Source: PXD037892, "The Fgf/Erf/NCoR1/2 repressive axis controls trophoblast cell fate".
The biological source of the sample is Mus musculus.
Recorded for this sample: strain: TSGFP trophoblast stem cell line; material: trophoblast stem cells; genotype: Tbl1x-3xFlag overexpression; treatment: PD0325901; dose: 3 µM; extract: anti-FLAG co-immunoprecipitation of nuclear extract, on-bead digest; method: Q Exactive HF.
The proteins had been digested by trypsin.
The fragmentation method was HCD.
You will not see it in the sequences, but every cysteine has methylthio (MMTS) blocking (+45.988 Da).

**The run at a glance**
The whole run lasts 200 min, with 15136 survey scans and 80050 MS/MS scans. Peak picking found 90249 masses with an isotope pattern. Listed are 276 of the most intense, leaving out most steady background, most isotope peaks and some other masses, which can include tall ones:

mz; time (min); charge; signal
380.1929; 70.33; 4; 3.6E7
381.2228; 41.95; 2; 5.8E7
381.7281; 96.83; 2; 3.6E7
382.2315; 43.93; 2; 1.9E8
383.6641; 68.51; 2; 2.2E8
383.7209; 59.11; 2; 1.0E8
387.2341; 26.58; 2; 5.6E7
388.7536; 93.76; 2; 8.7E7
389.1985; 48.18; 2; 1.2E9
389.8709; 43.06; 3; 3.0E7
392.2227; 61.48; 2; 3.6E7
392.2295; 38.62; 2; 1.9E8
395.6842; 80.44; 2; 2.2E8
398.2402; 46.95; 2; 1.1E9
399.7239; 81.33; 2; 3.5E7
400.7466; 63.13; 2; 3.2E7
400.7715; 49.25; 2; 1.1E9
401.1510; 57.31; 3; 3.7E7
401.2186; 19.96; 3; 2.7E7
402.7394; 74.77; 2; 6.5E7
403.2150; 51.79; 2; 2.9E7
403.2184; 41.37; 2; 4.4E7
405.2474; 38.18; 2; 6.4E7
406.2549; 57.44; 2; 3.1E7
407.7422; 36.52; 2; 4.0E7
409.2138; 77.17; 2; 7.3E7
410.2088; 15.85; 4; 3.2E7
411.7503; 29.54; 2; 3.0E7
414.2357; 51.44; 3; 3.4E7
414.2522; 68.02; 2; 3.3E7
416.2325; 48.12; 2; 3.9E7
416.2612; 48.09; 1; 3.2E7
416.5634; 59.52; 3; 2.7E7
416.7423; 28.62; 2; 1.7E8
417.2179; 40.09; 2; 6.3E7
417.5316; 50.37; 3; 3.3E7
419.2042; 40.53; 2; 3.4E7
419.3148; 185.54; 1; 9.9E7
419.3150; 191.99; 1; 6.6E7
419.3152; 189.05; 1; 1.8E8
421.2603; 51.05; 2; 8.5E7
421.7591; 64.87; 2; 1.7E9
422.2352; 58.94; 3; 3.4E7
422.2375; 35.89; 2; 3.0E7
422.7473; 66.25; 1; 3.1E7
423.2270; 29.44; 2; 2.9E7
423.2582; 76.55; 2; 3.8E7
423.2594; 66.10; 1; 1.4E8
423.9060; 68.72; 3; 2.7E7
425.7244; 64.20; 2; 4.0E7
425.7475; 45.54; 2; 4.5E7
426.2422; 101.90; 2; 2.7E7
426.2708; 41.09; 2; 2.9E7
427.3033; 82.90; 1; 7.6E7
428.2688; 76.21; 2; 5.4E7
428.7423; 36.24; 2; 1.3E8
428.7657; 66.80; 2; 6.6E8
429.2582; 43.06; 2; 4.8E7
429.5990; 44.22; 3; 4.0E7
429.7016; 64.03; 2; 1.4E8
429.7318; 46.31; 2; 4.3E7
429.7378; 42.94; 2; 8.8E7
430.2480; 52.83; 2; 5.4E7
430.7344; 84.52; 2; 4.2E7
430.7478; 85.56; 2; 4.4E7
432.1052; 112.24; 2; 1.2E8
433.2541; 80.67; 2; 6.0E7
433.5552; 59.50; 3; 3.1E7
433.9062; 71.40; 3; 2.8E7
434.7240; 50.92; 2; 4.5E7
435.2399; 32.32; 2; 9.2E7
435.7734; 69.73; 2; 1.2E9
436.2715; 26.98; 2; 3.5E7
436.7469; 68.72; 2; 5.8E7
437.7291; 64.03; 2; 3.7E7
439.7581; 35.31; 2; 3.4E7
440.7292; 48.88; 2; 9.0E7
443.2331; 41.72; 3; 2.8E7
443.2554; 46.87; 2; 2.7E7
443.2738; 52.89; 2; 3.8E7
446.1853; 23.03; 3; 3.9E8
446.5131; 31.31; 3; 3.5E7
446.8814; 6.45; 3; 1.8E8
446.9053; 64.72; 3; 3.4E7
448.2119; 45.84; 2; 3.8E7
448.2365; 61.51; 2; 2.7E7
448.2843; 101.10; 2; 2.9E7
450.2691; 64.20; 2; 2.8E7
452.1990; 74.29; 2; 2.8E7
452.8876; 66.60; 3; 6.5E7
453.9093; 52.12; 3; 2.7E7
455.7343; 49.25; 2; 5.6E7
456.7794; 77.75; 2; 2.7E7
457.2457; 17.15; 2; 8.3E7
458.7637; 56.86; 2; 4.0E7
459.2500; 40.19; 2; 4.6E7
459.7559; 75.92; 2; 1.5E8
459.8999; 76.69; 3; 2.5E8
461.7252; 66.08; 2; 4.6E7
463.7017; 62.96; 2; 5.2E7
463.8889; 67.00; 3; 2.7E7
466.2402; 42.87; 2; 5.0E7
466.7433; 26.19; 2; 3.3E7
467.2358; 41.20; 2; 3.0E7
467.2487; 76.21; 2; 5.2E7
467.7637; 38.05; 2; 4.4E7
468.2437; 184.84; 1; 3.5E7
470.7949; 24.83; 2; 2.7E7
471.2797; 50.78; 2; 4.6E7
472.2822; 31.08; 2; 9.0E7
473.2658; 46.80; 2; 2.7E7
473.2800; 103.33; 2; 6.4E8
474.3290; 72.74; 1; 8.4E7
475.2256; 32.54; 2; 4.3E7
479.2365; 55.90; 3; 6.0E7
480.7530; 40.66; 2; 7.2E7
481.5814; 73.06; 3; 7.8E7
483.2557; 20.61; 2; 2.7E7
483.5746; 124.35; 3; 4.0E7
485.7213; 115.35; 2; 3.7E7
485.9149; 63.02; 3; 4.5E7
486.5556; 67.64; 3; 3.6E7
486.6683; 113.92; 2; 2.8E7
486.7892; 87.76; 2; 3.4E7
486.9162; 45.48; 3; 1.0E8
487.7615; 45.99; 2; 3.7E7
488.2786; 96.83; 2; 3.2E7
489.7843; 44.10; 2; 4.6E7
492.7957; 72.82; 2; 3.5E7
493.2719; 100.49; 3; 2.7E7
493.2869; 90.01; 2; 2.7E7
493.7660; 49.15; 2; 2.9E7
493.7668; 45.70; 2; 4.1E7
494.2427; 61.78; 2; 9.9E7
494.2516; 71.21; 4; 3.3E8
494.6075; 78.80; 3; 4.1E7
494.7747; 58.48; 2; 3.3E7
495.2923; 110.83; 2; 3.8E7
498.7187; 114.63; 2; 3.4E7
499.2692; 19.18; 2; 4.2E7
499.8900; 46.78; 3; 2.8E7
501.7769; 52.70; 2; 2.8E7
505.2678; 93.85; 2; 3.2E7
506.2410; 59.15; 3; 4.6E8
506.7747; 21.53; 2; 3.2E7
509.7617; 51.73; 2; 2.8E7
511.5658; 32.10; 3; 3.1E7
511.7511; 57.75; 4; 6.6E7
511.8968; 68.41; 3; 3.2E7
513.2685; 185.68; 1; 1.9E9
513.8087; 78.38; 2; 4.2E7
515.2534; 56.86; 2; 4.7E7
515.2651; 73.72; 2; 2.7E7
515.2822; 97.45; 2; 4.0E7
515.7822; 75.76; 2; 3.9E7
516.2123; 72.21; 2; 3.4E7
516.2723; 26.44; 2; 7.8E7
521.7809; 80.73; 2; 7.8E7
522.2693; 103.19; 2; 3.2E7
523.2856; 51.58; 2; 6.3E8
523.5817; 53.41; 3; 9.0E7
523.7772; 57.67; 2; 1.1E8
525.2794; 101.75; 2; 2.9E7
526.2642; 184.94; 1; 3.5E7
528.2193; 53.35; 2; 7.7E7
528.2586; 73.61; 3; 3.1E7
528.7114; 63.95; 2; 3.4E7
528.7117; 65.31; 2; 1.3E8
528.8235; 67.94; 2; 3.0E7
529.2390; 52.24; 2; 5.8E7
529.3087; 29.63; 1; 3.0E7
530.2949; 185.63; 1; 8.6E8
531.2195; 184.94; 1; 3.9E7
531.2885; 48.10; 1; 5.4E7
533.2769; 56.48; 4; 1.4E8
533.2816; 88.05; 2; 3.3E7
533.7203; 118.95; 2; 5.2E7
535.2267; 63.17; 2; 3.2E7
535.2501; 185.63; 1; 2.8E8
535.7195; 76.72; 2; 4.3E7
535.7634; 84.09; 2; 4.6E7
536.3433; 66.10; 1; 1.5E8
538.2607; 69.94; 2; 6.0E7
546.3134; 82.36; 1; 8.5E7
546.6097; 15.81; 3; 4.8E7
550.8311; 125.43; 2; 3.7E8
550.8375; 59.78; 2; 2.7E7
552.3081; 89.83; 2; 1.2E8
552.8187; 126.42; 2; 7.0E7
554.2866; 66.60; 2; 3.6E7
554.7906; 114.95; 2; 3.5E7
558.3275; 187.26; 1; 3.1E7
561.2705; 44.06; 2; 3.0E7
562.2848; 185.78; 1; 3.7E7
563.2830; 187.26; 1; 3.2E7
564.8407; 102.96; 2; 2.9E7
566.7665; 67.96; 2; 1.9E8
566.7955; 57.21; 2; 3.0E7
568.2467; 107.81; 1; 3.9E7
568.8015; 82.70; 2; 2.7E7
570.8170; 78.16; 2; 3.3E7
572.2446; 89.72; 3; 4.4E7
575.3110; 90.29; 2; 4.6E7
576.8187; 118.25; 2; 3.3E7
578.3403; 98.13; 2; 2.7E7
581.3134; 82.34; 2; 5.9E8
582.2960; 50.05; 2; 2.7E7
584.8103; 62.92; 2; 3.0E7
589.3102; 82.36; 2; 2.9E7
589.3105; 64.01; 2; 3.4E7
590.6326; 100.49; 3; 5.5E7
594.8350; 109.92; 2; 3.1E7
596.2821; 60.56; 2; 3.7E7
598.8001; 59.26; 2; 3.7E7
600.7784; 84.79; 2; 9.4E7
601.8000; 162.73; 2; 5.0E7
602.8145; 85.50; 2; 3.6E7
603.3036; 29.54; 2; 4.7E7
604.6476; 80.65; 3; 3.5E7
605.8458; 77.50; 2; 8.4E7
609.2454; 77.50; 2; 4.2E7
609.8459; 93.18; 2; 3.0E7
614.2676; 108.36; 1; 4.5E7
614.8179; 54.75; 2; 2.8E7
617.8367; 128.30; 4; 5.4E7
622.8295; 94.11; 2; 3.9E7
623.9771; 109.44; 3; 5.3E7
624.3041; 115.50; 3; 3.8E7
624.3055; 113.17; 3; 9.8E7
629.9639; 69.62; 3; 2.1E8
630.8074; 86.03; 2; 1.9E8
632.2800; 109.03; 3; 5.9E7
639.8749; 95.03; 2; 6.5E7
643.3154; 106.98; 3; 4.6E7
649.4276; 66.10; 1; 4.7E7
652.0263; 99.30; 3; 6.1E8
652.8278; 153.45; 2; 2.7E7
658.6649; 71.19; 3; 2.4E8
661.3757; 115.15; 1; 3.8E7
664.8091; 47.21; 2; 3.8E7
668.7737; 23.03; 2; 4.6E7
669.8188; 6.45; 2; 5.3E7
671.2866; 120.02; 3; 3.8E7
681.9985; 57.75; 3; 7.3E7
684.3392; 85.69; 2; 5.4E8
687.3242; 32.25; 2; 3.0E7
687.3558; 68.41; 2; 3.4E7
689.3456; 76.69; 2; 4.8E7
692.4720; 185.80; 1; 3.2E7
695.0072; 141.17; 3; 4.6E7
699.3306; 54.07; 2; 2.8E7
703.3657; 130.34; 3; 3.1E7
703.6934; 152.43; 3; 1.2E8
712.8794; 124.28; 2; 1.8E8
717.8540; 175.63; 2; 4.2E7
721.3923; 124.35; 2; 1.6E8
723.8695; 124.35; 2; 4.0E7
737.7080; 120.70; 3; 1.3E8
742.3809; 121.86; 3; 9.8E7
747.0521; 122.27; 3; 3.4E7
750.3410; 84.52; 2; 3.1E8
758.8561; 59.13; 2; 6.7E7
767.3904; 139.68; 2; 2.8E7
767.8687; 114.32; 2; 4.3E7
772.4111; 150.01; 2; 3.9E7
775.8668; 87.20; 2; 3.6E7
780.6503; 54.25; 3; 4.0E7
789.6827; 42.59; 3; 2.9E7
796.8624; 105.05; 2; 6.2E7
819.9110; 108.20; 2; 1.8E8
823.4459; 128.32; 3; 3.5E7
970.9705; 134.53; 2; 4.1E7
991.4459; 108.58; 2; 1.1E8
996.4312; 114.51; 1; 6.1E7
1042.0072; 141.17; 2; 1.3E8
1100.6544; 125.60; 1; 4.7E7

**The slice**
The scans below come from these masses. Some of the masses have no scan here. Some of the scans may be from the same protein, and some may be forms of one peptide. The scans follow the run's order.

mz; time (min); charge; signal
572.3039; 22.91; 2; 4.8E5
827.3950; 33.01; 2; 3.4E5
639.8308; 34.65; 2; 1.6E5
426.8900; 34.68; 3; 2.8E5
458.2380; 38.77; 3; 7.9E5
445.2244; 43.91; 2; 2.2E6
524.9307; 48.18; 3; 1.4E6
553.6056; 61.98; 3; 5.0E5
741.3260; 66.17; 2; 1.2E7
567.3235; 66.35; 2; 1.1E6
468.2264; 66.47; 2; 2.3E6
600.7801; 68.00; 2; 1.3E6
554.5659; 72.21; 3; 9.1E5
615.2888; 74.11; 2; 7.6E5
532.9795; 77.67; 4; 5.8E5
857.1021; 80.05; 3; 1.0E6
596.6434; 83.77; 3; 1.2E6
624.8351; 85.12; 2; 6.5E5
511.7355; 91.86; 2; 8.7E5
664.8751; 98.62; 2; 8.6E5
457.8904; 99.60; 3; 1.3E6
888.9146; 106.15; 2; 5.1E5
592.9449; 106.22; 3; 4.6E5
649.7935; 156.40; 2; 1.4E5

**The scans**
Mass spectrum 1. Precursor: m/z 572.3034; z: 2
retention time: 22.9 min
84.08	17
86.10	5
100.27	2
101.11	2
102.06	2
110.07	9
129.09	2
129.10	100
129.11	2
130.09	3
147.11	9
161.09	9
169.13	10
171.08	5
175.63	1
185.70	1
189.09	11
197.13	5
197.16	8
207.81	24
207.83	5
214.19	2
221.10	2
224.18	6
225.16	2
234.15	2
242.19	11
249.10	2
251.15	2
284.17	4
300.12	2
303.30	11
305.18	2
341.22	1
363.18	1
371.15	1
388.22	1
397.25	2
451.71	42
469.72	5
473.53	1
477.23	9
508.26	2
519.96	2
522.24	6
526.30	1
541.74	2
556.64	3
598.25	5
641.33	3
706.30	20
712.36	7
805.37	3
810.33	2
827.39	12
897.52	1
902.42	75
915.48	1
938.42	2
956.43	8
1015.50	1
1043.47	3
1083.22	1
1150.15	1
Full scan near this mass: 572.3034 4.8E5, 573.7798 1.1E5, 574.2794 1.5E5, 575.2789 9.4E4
Fragment matches:
- y1, 147.11
- y2, 234.15
- y3, 305.18
- y5, 477.23
- y7, 706.30
- y8, 805.37
- y9, 902.42
- y9(2+), 451.71
- y10, 1015.50
- y10(2+), 508.26
- b2, 242.19
- y1-18, 129.10
- y1-17, 130.09
- b2-18, 224.18
- b2-17, 225.16
- a1, 101.11
- a2, 214.19
- int(PVNDGD), 598.25
- immonium K-17, 84.08
- immonium L/I, 86.10
Possible identities:
1. KIPVNDGDASK, probability 0.99
From: BCL-6 corepressor (Bcor, Q8CGN4)

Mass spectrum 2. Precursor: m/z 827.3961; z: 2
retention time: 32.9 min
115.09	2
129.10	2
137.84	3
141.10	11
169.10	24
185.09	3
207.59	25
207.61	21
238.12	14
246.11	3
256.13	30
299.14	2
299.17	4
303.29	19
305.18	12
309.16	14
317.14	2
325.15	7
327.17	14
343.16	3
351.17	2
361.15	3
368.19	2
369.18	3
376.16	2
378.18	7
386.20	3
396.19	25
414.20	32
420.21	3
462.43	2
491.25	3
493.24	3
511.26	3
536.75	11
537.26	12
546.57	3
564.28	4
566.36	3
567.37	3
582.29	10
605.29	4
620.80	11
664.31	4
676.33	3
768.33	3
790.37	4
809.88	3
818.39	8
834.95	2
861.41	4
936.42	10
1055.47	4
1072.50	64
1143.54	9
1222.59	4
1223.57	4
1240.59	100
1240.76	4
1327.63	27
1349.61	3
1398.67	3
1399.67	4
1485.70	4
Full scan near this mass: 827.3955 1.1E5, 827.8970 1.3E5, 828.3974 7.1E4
Fragment matches:
- y3, 305.18
- y4, 420.21
- y5, 491.25
- y6, 605.29
- y7, 676.33
- y8, 790.37
- y9, 861.41
- y11, 1072.50
- y11(2+), 536.75
- y12, 1143.54
- y13, 1240.59
- y13(2+), 620.80
- y14, 1327.63
- y14(2+), 664.31
- y15, 1398.67
- y16, 1485.70
- b2, 169.10
- b3, 256.13
- b4, 327.17
- b5, 414.20
- b6, 511.26
- b7, 582.29
- b15, 1349.61
- y1-18, 129.10
- y11-17, 1055.47
- y13-18, 1222.59
- y13-17, 1223.57
- b3-18, 238.12
- b4-18, 309.16
- b5-18, 396.19
- b6-18, 493.24
- b7-18, 564.28
- a2, 141.10
- a4, 299.17
- a5, 386.20
- prec-18(2+), 818.39
- int(SP), 185.09
- int(SAS), 246.11
- int(ASAS), 317.14
- int(SASP), 343.16
- y11(2+) isotope, 537.26
- y15 isotope, 1399.67
Possible identities:
1. PASASPAPNANANADGTK, probability 0.99
From: BCL-6 corepressor (Bcor, Q8CGN4)

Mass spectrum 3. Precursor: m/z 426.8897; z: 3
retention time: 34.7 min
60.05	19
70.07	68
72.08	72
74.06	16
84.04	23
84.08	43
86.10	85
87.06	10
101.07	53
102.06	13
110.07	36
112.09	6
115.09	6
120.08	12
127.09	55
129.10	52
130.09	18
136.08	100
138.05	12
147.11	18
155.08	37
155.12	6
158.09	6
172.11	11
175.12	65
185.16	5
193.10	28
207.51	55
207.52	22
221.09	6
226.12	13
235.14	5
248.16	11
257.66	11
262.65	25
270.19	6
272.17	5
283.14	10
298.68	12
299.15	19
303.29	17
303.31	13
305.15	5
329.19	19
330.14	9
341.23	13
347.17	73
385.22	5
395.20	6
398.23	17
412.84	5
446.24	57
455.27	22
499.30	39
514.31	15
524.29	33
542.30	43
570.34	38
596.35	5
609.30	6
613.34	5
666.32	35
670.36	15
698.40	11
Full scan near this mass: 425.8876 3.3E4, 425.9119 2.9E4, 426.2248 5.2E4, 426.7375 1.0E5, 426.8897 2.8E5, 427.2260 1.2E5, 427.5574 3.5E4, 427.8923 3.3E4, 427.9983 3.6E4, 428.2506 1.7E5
Fragment matches:
- y1, 175.12
- y3, 347.17
- y4, 446.24
- y5, 609.30
- y5(2+), 305.15
- y6, 666.32
- b2, 270.19
- b3, 341.23
- b4, 455.27
- b5, 542.30
- b6, 613.34
- b7, 670.36
- y1-17, 158.09
- y3-17, 330.14
- b2-17(2+), 127.09
- b5-18, 524.29
- b5-18(2+), 262.65
- a5, 514.31
- int(GY-28), 193.10
- int(GY), 221.09
- immonium S, 60.05
- immonium V, 72.08
- immonium L/I, 86.10
- immonium N, 87.06
- immonium R-17, 112.09
- immonium Y, 136.08
Possible identities:
1. RIANSAGYVGDR, probability 0.99
From: BCL-6 corepressor (Bcor, Q8CGN4)
Likely co-fragmented peptide: GPQAGLGPR (2+, m/z 426.74): b2 155.08, y2 272.17, b3 283.14, y3 329.19, y5 499.30, y6 570.34, y7 698.40

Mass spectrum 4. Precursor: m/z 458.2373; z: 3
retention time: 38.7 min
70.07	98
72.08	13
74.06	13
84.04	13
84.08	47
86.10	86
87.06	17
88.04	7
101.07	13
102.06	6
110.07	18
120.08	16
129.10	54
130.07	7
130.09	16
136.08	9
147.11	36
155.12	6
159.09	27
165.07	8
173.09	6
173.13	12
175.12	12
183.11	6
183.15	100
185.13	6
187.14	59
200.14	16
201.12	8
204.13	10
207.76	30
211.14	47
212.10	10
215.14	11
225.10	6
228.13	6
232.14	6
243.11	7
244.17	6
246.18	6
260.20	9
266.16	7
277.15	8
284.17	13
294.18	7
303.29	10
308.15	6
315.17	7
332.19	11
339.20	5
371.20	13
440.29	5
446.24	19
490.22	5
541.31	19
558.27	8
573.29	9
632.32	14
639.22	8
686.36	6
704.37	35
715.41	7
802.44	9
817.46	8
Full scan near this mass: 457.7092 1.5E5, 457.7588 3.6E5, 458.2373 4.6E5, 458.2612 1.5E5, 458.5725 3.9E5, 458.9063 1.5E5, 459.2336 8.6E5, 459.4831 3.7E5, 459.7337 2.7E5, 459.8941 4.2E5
Fragment matches:
- y1, 147.11
- y1(2+), 74.06
- y2, 204.13
- y3, 332.19
- y4, 446.24
- y5, 632.32
- y10(2+), 573.29
- b2, 228.13
- b7(2+), 371.20
- y1-18, 129.10
- y1-17, 130.09
- y3-17, 315.17
- y5-17(2+), 308.15
- b3-17, 339.20
- a1, 87.06
- a2, 200.14
- immonium P, 70.07
- immonium Q-17, 84.04
- immonium K-17, 84.08
- immonium L/I, 86.10
- immonium Q, 101.07
- immonium W, 159.09
Possible identities:
1. NLKPNSSWNQGK, probability 0.99
From: BCL-6 corepressor (Bcor, Q8CGN4)

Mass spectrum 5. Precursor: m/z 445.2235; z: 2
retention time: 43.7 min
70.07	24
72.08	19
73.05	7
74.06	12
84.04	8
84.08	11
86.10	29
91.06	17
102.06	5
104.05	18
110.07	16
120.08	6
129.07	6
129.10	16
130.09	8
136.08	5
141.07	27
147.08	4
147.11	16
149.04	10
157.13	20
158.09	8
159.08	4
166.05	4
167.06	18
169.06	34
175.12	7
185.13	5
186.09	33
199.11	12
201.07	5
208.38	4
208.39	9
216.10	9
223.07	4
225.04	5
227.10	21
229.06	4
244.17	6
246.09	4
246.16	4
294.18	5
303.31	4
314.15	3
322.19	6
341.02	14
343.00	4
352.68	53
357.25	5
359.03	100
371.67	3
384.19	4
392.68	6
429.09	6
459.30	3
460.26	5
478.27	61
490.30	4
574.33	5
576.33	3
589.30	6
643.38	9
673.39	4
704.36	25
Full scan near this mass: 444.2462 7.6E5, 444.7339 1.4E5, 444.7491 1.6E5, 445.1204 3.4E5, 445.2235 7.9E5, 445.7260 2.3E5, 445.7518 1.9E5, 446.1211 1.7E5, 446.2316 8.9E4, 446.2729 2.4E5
Fragment matches:
- y1, 147.11
- y2, 294.18
- y4, 478.27
- y6, 704.36
- y6(2+), 352.68
- b2, 186.09
- y1-18, 129.10
- y1-17, 130.09
- y4-18, 460.26
- y5-18, 589.30
- b2-17, 169.06
- a2, 158.09
- immonium P, 70.07
- immonium E-18, 84.04
- immonium K-17, 84.08
- immonium E, 102.06
- immonium F, 120.08
Possible identities:
1. ANPEPSFK, probability 0.95
From: BCL-6 corepressor (Bcor, Q8CGN4)

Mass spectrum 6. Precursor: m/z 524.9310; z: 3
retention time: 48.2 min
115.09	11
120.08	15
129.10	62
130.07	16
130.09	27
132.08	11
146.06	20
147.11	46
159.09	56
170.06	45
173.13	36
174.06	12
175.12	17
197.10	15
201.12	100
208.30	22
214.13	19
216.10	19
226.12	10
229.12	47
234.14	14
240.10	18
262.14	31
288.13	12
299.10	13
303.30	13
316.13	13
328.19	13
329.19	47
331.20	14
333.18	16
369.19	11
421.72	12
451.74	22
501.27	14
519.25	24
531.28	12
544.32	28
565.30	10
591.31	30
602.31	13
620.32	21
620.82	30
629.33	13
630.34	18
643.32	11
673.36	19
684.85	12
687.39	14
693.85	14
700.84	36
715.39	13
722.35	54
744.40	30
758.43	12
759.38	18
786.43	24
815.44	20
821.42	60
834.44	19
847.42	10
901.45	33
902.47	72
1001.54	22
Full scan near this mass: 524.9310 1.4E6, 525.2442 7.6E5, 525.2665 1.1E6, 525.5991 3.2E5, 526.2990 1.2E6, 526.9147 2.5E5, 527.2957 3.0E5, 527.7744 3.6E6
Fragment matches:
- y1, 175.12
- y3, 329.19
- y5, 544.32
- y6, 673.36
- y7, 744.40
- y8, 815.44
- y9, 902.47
- y9(2+), 451.74
- y10, 1001.54
- y10(2+), 501.27
- y11(2+), 565.30
- y12(2+), 629.33
- y13(2+), 693.85
- b2, 316.13
- y2-18, 214.13
- y12-18(2+), 620.32
- y12-17(2+), 620.82
- y13-18(2+), 684.85
- a2, 288.13
- prec-17(3+), 519.25
- immonium W, 159.09
Possible identities:
1. WEQQVSAAESKPGR, probability 0.99
From: BCL-6 corepressor (Bcor, Q8CGN4)
Likely co-fragmented peptide: DIVMTQSQK (2+, m/z 525.27): y1 147.11, b2 229.12, b3 328.19, y5 591.31, y6 722.35, y7 821.42

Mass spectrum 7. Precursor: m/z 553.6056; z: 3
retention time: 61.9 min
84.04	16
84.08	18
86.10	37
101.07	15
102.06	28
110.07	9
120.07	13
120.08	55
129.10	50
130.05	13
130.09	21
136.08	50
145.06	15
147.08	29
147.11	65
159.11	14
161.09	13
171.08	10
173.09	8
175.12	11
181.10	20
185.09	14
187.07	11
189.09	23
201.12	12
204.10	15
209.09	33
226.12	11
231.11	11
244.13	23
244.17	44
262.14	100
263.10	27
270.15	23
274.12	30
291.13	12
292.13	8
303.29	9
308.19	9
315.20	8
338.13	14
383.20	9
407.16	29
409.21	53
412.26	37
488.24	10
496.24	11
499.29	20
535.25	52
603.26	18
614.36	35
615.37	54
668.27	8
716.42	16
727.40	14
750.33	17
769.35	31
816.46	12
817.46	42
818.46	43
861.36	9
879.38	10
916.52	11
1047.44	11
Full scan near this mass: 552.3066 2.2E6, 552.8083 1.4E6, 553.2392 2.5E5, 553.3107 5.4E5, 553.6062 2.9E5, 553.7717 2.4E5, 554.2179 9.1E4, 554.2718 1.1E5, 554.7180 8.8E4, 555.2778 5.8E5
Fragment matches:
- y1, 147.11
- y3, 315.20
- y4, 412.26
- y5, 499.29
- y7, 727.40
- b3, 383.20
- b7, 769.35
- b9, 1047.44
- y1-18, 129.10
- y1-17, 130.09
- y2-17, 201.12
- immonium E-18, 84.04
- immonium K-17, 84.08
- immonium L/I, 86.10
- immonium E, 102.06
- immonium Y, 136.08
Possible identities:
1. RPEPSSDYDLSPPAK, probability 0.99
From: BCL-6 corepressor (Bcor, Q8CGN4)

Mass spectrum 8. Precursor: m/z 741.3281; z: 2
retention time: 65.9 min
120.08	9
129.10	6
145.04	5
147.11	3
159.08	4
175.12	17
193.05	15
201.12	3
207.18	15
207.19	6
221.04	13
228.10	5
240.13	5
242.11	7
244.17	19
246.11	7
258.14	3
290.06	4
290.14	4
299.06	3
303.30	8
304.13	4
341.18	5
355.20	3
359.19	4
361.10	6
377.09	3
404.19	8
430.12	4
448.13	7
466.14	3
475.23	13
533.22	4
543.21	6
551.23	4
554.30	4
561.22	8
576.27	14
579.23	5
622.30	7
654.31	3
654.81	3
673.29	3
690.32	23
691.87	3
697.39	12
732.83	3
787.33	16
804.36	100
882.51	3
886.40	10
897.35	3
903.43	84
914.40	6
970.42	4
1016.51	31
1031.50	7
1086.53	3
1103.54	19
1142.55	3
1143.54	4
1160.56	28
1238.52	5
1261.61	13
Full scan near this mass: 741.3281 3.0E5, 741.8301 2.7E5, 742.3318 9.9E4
Fragment matches: none made
Possible identities: no confident match

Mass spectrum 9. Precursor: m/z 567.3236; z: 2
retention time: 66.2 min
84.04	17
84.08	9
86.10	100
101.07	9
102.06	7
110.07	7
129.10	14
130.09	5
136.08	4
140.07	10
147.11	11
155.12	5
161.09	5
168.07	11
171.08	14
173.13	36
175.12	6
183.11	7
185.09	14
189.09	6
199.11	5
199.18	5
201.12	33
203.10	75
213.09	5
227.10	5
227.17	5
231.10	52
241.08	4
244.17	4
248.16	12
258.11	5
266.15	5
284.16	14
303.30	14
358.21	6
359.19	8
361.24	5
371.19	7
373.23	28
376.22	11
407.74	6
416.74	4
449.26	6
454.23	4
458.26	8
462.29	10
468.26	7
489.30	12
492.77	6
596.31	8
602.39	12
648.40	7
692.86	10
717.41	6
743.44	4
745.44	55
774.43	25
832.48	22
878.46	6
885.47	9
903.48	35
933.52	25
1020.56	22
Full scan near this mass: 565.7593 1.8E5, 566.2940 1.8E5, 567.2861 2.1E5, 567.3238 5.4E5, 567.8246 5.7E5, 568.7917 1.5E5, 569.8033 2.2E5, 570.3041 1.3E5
Fragment matches:
- y1, 147.11
- y2, 248.16
- y3, 361.24
- y4, 462.29
- y6, 648.40
- y7, 745.44
- y7(2+), 373.23
- y8, 832.48
- y8(2+), 416.74
- y9, 933.52
- y10, 1020.56
- b2, 201.12
- y1-18, 129.10
- y1-17, 130.09
- y8-18(2+), 407.74
- y9-18(2+), 458.26
- b2-18, 183.11
- b3-18, 284.16
- b4-18, 371.19
- a2, 173.13
- int(ST-28), 161.09
- int(ST-18), 171.08
- int(SP), 185.09
- int(ST), 189.09
- immonium K-17, 84.08
- immonium L/I, 86.10
Possible identities:
1. ISTSPSVTLTK, probability 0.99
From: BCL-6 corepressor (Bcor, Q8CGN4)

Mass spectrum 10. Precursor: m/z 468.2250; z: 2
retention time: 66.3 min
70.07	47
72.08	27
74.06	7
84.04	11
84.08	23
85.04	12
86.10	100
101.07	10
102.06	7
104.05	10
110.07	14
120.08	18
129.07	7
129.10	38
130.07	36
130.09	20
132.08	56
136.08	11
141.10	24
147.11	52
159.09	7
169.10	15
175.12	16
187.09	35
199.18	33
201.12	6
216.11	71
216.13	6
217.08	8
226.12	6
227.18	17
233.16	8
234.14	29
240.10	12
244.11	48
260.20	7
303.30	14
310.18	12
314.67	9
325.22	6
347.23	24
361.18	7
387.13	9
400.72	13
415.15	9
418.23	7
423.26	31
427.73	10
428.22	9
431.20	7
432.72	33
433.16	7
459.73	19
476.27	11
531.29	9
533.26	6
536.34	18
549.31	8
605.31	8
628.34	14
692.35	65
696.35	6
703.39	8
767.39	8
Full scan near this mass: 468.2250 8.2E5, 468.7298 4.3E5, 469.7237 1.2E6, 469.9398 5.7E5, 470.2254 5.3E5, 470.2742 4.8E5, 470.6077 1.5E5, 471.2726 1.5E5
Fragment matches:
- y1, 147.11
- y2, 260.20
- y3, 347.23
- y4, 476.27
- y5, 605.31
- y6, 692.35
- b2, 244.11
- y1-18, 129.10
- y1-17, 130.09
- y7-17(2+), 431.20
- a2, 216.11
- int(SEES), 433.16
- immonium E-18, 84.04
- immonium K-17, 84.08
- immonium L/I, 86.10
- immonium E, 102.06
- immonium W, 159.09
Possible identities:
1. GWSEESLK, probability 0.99
From: BCL-6 corepressor (Bcor, Q8CGN4)

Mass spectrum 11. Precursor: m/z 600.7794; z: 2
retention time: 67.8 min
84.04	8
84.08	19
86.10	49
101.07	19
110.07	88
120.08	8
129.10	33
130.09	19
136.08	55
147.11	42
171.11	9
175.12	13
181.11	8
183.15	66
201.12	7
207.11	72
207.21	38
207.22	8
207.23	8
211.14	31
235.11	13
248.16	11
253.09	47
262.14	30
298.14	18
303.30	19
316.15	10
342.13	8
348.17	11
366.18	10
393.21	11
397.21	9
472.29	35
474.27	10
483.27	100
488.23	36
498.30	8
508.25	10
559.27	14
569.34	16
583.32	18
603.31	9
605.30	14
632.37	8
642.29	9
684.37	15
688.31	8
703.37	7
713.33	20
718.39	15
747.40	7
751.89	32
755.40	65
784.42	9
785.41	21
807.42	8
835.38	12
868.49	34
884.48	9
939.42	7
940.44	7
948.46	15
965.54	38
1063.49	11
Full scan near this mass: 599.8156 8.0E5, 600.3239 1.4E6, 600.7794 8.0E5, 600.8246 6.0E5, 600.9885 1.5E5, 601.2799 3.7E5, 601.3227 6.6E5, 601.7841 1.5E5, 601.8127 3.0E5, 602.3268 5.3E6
Fragment matches:
- y1, 147.11
- y2, 262.14
- y4, 488.23
- y5, 559.27
- y6, 688.31
- y7, 835.38
- y8, 948.46
- y9, 1063.49
- b2, 253.09
- b3, 366.18
- b5, 642.29
- b6, 713.33
- b8, 939.42
- y1-18, 129.10
- y1-17, 130.09
- b3-18, 348.17
- int(EAP), 298.14
- int(PED), 342.13
- immonium E-18, 84.04
- immonium K-17, 84.08
- immonium L/I, 86.10
- immonium H, 110.07
- immonium F, 120.08
Possible identities:
1. HDLFEAPEDK, probability 0.99
From: BCL-6 corepressor (Bcor, Q8CGN4)

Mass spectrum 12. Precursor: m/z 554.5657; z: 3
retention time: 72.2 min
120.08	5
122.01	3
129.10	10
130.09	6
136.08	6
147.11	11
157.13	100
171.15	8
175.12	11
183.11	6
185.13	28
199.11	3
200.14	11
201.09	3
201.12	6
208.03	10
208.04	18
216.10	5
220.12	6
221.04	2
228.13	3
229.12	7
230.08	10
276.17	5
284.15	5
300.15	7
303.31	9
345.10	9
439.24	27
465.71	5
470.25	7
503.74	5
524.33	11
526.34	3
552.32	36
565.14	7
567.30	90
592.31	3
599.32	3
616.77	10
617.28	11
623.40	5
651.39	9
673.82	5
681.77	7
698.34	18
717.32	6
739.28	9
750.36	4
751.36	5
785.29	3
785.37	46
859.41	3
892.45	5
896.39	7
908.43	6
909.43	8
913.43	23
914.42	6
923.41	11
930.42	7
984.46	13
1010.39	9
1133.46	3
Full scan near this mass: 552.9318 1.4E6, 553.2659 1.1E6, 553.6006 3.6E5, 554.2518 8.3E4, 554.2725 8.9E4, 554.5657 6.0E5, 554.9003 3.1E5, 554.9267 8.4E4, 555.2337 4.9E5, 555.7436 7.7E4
Fragment matches:
- y1, 175.12
- y2, 276.17
- y4, 470.25
- y5, 567.30
- y5(2+), 284.15
- y6, 698.34
- y7, 785.37
- y8, 913.43
- y9, 984.46
- y10, 1133.46
- y13(2+), 681.77
- y14(2+), 739.28
- b2, 185.13
- b3, 300.15
- a2, 157.13
- int(LD-28), 201.12
- int(QS), 216.10
- int(CA), 221.04
- int(LD), 229.12
- int(DGG), 230.08
- int(DGGD), 345.10
Possible identities:
1. ALDGGDCAQSMPGHTR, probability 0.99
From: BCL-6 corepressor (Bcor, Q8CGN4)

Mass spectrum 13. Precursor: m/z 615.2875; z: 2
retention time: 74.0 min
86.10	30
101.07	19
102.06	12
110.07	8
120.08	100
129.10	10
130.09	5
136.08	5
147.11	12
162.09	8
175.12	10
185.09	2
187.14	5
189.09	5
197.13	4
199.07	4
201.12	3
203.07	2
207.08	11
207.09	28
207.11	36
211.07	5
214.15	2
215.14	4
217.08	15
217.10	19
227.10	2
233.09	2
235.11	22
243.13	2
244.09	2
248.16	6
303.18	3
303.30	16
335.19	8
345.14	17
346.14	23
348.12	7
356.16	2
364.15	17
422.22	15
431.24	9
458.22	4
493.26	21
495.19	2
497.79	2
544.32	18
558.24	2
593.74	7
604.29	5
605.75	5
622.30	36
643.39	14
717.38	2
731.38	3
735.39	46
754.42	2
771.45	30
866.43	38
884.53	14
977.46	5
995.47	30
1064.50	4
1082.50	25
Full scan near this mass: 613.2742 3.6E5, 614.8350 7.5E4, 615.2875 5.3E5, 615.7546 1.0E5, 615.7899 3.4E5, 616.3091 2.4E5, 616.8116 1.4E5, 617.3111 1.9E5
Fragment matches:
- y1, 147.11
- y2, 248.16
- y3, 335.19
- y4, 422.22
- y5, 493.26
- y6, 622.30
- y7, 735.39
- y8, 866.43
- y9, 995.47
- y10, 1082.50
- b2, 235.11
- b3, 364.15
- b4, 495.19
- y1-18, 129.10
- y1-17, 130.09
- y6-18, 604.29
- y7-18, 717.38
- y9-18, 977.46
- y10-18, 1064.50
- b2-18, 217.10
- b3-18, 346.14
- a2, 207.11
- int(ST), 189.09
- int(SE-18), 199.07
- int(LE-28), 215.14
- int(SE), 217.08
- int(LE), 243.13
- int(SEM), 348.12
- immonium L/I, 86.10
- immonium E, 102.06
- immonium F, 120.08
Possible identities:
1. FSEMLEASSTK, probability 0.99
From: BCL-6 corepressor (Bcor, Q8CGN4)

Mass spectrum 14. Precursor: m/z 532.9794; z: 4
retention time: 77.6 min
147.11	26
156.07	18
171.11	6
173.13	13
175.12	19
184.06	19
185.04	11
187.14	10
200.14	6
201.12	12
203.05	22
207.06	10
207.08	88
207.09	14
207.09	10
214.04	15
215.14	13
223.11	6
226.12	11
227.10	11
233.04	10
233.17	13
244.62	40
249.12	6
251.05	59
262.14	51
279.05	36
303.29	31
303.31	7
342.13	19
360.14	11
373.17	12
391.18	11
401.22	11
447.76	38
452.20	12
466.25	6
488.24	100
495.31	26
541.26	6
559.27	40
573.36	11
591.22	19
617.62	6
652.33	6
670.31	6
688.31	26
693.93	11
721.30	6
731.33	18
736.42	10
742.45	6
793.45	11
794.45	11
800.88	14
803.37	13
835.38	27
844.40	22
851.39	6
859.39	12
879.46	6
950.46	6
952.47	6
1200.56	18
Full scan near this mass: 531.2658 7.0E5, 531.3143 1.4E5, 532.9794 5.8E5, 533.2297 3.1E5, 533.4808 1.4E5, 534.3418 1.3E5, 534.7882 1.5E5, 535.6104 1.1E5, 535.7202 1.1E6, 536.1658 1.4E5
Compared with scan 11, this peptide measures about 928.34 Da heavier. Shared peaks include scan 11's y1, y2, y4, y5, y6 and y7.
Fragment matches:
- y1, 147.11
- y2, 262.14
- y3, 391.18
- y4, 488.24
- y4(2+), 244.62
- y5, 559.27
- y6, 688.31
- y7, 835.38
- y10, 1200.56
- y14(2+), 800.88
- y15(2+), 844.40
- y16(3+), 617.62
- b2, 279.05
- b10(2+), 591.22
- b12(2+), 721.30
- y3-18, 373.17
- y5-18, 541.26
- y6-18, 670.31
- a2, 251.05
- int(PE), 227.10
- int(PED), 342.13
Possible identities:
1. CEYSTGNKHDLFEAPEDK, probability 0.99
From: BCL-6 corepressor (Bcor, Q8CGN4)

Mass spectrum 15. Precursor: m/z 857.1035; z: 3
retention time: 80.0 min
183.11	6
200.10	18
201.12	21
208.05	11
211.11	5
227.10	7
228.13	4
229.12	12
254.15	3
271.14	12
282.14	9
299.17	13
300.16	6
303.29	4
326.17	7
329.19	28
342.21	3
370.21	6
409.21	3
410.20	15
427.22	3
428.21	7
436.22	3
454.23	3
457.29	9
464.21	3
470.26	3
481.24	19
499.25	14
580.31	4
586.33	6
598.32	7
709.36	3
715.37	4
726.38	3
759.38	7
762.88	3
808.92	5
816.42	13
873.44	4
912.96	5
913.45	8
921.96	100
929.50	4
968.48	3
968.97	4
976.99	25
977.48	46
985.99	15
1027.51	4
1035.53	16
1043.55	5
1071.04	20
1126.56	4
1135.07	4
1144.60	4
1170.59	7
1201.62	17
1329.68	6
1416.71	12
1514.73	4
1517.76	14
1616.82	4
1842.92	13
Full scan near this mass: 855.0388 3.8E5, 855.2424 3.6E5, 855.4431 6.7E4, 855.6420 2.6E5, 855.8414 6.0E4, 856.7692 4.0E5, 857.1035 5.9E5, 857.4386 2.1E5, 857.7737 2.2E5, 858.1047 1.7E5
Fragment matches:
- y3, 329.19
- y4, 457.29
- y5, 586.33
- y6, 715.37
- y7, 816.42
- y8, 929.50
- y9, 1043.55
- y10, 1144.60
- y11, 1201.62
- y12, 1329.68
- y13, 1416.71
- y14, 1517.76
- y14(2+), 759.38
- y15, 1616.82
- y15(2+), 808.92
- y16(2+), 873.44
- y17, 1842.92
- y17(2+), 921.96
- y18(2+), 985.99
- y19(2+), 1035.53
- y20(2+), 1071.04
- y21(2+), 1135.07
- y22(2+), 1170.59
- b2, 229.12
- b3, 300.16
- b4, 428.21
- b5, 499.25
- b6, 598.32
- b7, 726.38
- y17-18(2+), 912.96
- y17-17(2+), 913.45
- y18-18(2+), 976.99
- y18-17(2+), 977.48
- b2-18, 211.11
- b3-18, 282.14
- b4-18, 410.20
- b5-18, 481.24
- b6-18, 580.31
- b7-17, 709.36
- a2, 201.12
- int(AQ), 200.10
- int(PE), 227.10
- int(VQ), 228.13
- int(AQA), 271.14
- int(VAQ), 299.17
- int(PEV), 326.17
- int(VAQA), 370.21
- int(VQPE), 454.23
Possible identities:
1. EVAQAVQPEVTSQGTNITEEKPGR via the M+1 peak, probability 0.99
From: BCL-6 corepressor (Bcor, Q8CGN4)

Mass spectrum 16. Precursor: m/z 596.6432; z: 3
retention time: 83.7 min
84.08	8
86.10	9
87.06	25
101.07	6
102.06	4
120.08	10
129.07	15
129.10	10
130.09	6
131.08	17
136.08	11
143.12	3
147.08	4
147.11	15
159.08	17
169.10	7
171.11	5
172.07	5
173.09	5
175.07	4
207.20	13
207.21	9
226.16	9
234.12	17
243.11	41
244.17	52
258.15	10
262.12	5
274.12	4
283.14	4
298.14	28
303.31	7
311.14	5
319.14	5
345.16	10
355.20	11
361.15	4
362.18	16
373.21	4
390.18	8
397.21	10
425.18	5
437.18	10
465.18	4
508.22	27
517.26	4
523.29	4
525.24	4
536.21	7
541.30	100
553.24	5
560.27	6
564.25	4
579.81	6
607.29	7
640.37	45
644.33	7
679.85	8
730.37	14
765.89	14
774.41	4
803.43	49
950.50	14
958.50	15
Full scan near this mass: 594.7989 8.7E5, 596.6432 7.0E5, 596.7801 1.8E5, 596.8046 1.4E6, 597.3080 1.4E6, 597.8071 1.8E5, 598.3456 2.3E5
Fragment matches:
- y1, 147.11
- y5, 517.26
- y9, 958.50
- y11(2+), 579.81
- y12(2+), 644.33
- y13(2+), 679.85
- y14(2+), 730.37
- y15(2+), 765.89
- b2, 159.08
- b3, 258.15
- y1-18, 129.10
- y1-17, 130.09
- a2, 131.08
- immonium K-17, 84.08
- immonium L/I, 86.10
- immonium E, 102.06
Possible identities:
1. SAVATAESLGLDRPASDK, probability 0.99
From: BCL-6 corepressor (Bcor, Q8CGN4)
Likely co-fragmented peptide: AGNFYVPAEPK (2+, m/z 596.81): b2 129.07, b3 243.11, y2 244.17, y3 373.21, b4 390.18, y5 541.30, b5 553.24, y6 640.37, y7 803.43, y8 950.50

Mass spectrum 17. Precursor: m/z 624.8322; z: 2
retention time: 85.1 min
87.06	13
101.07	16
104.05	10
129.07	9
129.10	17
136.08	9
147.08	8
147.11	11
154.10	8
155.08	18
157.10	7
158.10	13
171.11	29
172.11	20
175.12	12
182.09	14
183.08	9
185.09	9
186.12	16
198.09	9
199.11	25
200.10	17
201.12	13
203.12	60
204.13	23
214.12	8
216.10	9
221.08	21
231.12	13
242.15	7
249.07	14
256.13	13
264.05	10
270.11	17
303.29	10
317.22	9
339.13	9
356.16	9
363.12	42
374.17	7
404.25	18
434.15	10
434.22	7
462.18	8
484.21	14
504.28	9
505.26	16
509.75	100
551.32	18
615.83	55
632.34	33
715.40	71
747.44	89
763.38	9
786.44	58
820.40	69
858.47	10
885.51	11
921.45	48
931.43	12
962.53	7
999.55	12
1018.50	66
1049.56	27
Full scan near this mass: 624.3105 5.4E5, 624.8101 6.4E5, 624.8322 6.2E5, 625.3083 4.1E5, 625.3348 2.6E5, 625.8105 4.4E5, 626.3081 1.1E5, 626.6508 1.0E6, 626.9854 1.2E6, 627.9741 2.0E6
Fragment matches:
- y1, 147.11
- y2, 204.13
- y3, 317.22
- y4, 404.25
- y5, 551.32
- y7, 747.44
- y9, 962.53
- y10, 1049.56
- b2, 200.10
- b4, 374.17
- y1-18, 129.10
- y2-18, 186.12
- y8-17, 858.47
- b2-18, 182.09
- b2-17, 183.08
- b3-17, 270.11
- b4-18, 356.16
- b5-18, 484.21
- a1, 101.07
- a2, 172.11
- prec-18(2+), 615.83
Possible identities:
1. QASSQPVFSLGK, probability 0.99
From: BCL-6 corepressor (Bcor, Q8CGN4)
Likely co-fragmented peptide: VCNVAPIAGETK (2+, m/z 624.31): b2 249.07, b3 363.12, y4 434.22, b4 462.18, y5 505.26, y7 715.40, y8 786.44, y9 885.51, y10 999.55

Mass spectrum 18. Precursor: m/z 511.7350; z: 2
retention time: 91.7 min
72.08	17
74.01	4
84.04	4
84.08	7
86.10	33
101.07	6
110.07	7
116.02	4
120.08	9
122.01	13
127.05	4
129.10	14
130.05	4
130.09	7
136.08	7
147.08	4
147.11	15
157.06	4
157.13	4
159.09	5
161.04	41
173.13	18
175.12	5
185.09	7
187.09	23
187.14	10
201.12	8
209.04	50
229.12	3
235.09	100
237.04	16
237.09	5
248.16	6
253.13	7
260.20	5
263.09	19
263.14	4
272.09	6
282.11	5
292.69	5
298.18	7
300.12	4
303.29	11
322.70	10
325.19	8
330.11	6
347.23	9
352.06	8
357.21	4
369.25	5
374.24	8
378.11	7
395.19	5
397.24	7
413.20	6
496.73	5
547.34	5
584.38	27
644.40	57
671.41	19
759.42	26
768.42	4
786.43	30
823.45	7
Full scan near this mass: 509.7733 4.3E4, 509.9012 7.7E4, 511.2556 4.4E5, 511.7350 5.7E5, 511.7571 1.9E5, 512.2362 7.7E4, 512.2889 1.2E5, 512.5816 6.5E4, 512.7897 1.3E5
Fragment matches:
- y1, 147.11
- y2, 260.20
- y3, 374.24
- y5, 584.38
- y5(2+), 292.69
- y6, 671.41
- y7, 786.43
- b2, 237.04
- b3, 352.06
- y1-18, 129.10
- y1-17, 130.09
- y3-17, 357.21
- y7-18, 768.42
- a2, 209.04
- int(DSP-18), 282.11
- int(SPL), 298.18
- int(DSP), 300.12
- int(PLN), 325.19
- int(DSPL), 413.20
- immonium K-17, 84.08
- immonium L/I, 86.10
Possible identities:
1. SCDSPLNLK, probability 0.99
From: Zinc finger protein 687 (Znf687, Q9D2D7)

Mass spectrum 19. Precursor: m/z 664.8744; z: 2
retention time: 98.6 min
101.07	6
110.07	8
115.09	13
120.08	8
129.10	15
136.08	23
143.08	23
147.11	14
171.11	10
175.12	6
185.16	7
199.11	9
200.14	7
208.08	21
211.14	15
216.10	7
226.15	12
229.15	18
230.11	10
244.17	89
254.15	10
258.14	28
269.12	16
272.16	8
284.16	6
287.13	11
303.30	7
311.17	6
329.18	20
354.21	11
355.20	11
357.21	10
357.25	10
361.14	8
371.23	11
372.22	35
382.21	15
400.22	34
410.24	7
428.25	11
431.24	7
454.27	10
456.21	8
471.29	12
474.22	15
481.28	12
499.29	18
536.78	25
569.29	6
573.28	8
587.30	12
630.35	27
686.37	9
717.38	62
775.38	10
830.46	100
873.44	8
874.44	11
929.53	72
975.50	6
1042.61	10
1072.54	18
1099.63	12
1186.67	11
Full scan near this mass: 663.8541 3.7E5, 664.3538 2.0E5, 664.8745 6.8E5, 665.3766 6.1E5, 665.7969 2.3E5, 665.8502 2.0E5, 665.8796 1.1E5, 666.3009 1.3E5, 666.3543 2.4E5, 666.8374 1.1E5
Fragment matches:
- y1, 147.11
- y2, 244.17
- y3, 357.25
- y6, 630.35
- y7, 717.38
- y8, 830.46
- y9, 929.53
- y10, 1042.61
- y11, 1099.63
- y12, 1186.67
- b2, 143.08
- b3, 230.11
- b4, 287.13
- b5, 400.22
- b6, 499.29
- y1-18, 129.10
- y2-18, 226.15
- b4-18, 269.12
- b5-18, 382.21
- b6-18, 481.28
- a2, 115.09
- a5, 372.22
- a6, 471.29
- int(GL), 171.11
- int(IP), 211.14
- int(ASG), 216.10
- int(SGL), 258.14
- int(ASGL), 329.18
- int(SGLV), 357.21
- int(SGSE), 361.14
Possible identities:
1. AASGLVLSGSEIPK, probability 0.99
From: BCL-6 corepressor (Bcor, Q8CGN4)

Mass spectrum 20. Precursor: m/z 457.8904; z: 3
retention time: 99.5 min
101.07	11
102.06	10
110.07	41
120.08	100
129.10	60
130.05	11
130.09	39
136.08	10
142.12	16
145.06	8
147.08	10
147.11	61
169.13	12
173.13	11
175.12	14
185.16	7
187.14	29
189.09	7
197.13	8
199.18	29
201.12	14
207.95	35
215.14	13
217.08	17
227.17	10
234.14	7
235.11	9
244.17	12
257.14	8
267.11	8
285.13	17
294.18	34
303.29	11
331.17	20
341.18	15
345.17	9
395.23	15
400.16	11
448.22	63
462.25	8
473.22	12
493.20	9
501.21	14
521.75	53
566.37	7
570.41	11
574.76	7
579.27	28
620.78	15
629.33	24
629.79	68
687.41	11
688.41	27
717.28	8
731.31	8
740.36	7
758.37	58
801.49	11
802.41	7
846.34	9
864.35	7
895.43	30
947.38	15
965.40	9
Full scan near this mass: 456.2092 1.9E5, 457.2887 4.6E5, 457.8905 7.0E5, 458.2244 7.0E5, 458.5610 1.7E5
Fragment matches:
- y1, 147.11
- y2, 294.18
- y3, 395.23
- y5, 629.33
- y6, 758.37
- y7, 895.43
- y7(2+), 448.22
- y8(2+), 521.75
- y9(2+), 579.27
- y10(2+), 629.79
- b2, 215.14
- y1-18, 129.10
- y1-17, 130.09
- y6-18, 740.36
- y10-18(2+), 620.78
- b2-18, 197.13
- a2, 187.14
- int(TD-28), 189.09
- int(TD), 217.08
- int(SF), 235.11
- int(FH-28), 257.14
- int(HE), 267.11
- int(FH), 285.13
- int(DFH), 400.16
- int(TDFH), 501.21
- immonium E, 102.06
- immonium H, 110.07
- immonium F, 120.08
Possible identities:
1. ITDFHESFTFK, probability 0.99
From: BCL-6 corepressor (Bcor, Q8CGN4)

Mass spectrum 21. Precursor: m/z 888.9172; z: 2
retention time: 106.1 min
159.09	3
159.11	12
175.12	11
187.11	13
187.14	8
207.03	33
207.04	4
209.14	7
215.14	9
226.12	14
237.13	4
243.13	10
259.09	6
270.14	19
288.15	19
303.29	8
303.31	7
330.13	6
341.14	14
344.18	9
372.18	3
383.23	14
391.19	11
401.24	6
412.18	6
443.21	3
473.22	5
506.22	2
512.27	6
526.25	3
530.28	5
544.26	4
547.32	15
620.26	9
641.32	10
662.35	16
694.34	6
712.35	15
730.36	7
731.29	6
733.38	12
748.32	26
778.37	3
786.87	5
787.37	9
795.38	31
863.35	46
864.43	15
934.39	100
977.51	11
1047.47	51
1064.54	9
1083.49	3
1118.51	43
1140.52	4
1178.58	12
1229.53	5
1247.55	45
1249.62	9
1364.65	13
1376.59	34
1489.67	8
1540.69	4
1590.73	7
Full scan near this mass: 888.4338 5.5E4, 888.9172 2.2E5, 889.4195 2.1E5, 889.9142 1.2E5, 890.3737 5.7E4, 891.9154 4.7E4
Fragment matches:
- y1, 175.12
- y3, 391.19
- y4, 506.22
- y5, 620.26
- y6, 748.32
- y7, 863.35
- y8, 934.39
- y9, 1047.47
- y10, 1118.51
- y11, 1247.55
- y12, 1376.59
- y13, 1489.67
- y14, 1590.73
- b2, 187.11
- b3, 288.15
- b4, 401.24
- b5, 530.28
- b7, 730.36
- y6-17, 731.29
- y11-18, 1229.53
- b3-18, 270.14
- b4-18, 383.23
- b5-18, 512.27
- b6-18, 641.32
- b7-18, 712.35
- a2, 159.11
- int(TL-28), 187.14
- int(TL), 215.14
- int(LE), 243.13
- int(EE), 259.09
- int(EEA), 330.13
- int(TLE), 344.18
- int(LEE), 372.18
- int(LEEA), 443.21
- int(TLEE), 473.22
Possible identities:
1. SVTLEEAIADQNDSER, probability 0.99
From: BCL-6 corepressor (Bcor, Q8CGN4)

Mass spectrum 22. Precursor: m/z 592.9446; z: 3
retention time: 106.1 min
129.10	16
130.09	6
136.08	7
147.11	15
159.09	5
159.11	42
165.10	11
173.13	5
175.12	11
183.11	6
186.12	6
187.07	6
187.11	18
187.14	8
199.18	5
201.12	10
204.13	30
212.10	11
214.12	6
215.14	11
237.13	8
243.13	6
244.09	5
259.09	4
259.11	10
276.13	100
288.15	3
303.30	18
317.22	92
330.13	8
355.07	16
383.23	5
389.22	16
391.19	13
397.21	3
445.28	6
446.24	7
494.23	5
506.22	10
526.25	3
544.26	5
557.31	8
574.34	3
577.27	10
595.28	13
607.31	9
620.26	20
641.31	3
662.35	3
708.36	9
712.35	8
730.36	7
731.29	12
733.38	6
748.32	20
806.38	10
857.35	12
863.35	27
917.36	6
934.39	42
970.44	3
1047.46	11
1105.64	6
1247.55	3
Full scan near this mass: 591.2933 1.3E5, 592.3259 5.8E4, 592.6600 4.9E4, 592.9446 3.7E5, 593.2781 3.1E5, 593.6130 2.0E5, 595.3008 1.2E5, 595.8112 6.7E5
The same neutral mass as scan 21, at another charge and at about the same time. The peaks in common include that scan's y3, y4, y5, y6, y7, y8, y9 and y11.
Fragment matches:
- y1, 175.12
- y3, 391.19
- y4, 506.22
- y5, 620.26
- y6, 748.32
- y7, 863.35
- y8, 934.39
- y9, 1047.46
- y11, 1247.55
- b2, 187.11
- b3, 288.15
- b7, 730.36
- y6-17, 731.29
- y8-17, 917.36
- b4-18, 383.23
- b6-18, 641.31
- b7-18, 712.35
- a2, 159.11
- int(EEA), 330.13
Possible identities:
1. SVTLEEAIADQNDSER, probability 0.99
From: BCL-6 corepressor (Bcor, Q8CGN4)

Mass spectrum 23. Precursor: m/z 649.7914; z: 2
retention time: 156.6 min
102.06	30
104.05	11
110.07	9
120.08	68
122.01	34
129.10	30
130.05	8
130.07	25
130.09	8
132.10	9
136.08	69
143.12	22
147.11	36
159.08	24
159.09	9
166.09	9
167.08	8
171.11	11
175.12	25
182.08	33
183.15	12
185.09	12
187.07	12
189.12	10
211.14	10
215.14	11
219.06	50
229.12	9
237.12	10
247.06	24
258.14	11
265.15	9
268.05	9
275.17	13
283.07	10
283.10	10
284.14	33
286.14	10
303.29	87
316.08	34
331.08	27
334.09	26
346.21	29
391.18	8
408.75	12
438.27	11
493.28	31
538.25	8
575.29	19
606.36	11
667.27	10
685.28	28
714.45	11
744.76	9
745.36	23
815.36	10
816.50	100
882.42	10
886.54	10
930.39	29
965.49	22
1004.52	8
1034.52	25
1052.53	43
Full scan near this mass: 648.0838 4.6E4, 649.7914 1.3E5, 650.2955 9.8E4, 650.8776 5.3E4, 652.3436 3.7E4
Fragment matches:
- y1, 147.11
- y2, 275.17
- y3, 346.21
- y4, 493.28
- y5, 606.36
- y7, 816.50
- y7(2+), 408.75
- y8, 965.49
- y9, 1052.53
- y10(2+), 575.29
- b2, 247.06
- b3, 334.09
- y1-18, 129.10
- y1-17, 130.09
- y2-17, 258.14
- y9-18, 1034.52
- b3-18, 316.08
- a1, 122.01
- a2, 219.06
- int(PS-18), 167.08
- int(PL-28), 183.15
- int(PS), 185.09
- int(PL), 211.14
- immonium F, 120.08
Possible identities:
1. CPSCPLLFAQK, probability 0.99
From: Zinc finger protein 687 (Znf687, Q9D2D7)

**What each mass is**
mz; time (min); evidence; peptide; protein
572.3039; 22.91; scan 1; KIPVNDGDASK; Bcor
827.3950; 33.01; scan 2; PASASPAPNANANADGTK; Bcor
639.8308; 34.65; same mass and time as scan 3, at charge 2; RIANSAGYVGDR; Bcor
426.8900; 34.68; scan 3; RIANSAGYVGDR; Bcor
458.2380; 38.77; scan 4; NLKPNSSWNQGK; Bcor
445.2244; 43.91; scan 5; ANPEPSFK; Bcor
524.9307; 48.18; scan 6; WEQQVSAAESKPGR; Bcor
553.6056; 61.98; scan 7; RPEPSSDYDLSPPAK; Bcor
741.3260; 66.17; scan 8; unassigned; -
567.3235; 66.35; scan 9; ISTSPSVTLTK; Bcor
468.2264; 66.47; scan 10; GWSEESLK; Bcor
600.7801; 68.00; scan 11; HDLFEAPEDK; Bcor
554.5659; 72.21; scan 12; ALDGGDCAQSMPGHTR; Bcor
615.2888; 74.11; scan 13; FSEMLEASSTK; Bcor
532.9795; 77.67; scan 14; CEYSTGNKHDLFEAPEDK; Bcor
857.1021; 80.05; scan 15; EVAQAVQPEVTSQGTNITEEKPGR via the M+1 peak; Bcor
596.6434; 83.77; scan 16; SAVATAESLGLDRPASDK; Bcor
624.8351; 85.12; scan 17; QASSQPVFSLGK; Bcor
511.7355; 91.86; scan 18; SCDSPLNLK; Znf687
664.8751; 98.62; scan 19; AASGLVLSGSEIPK; Bcor
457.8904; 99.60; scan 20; ITDFHESFTFK; Bcor
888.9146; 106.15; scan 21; SVTLEEAIADQNDSER; Bcor
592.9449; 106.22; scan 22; SVTLEEAIADQNDSER; Bcor
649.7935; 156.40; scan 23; CPSCPLLFAQK; Znf687

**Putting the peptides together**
- Scans 1, 2, 3, 4, 5, 6, 7, 9, 10, 11, 12, 13, 14, 15, 16, 17, 19, 20, 21 and 22: 19 peptides of BCL-6 corepressor (Bcor, Q8CGN4). These scans cover residues 30-40, 158-175, 364-374, 396-411, 471-484, 567-584, 621-628, 765-775, 785-796, 863-885, 970-981, 1069-1102, 1221-1234, 1239-1262, 1272-1279 and 1403-1417 of its 1759 residues.
- Scans 18 and 23: 2 peptides of Zinc finger protein 687 (Znf687, Q9D2D7). These scans cover residues 860-870 and 1208-1216 of its 1237 residues.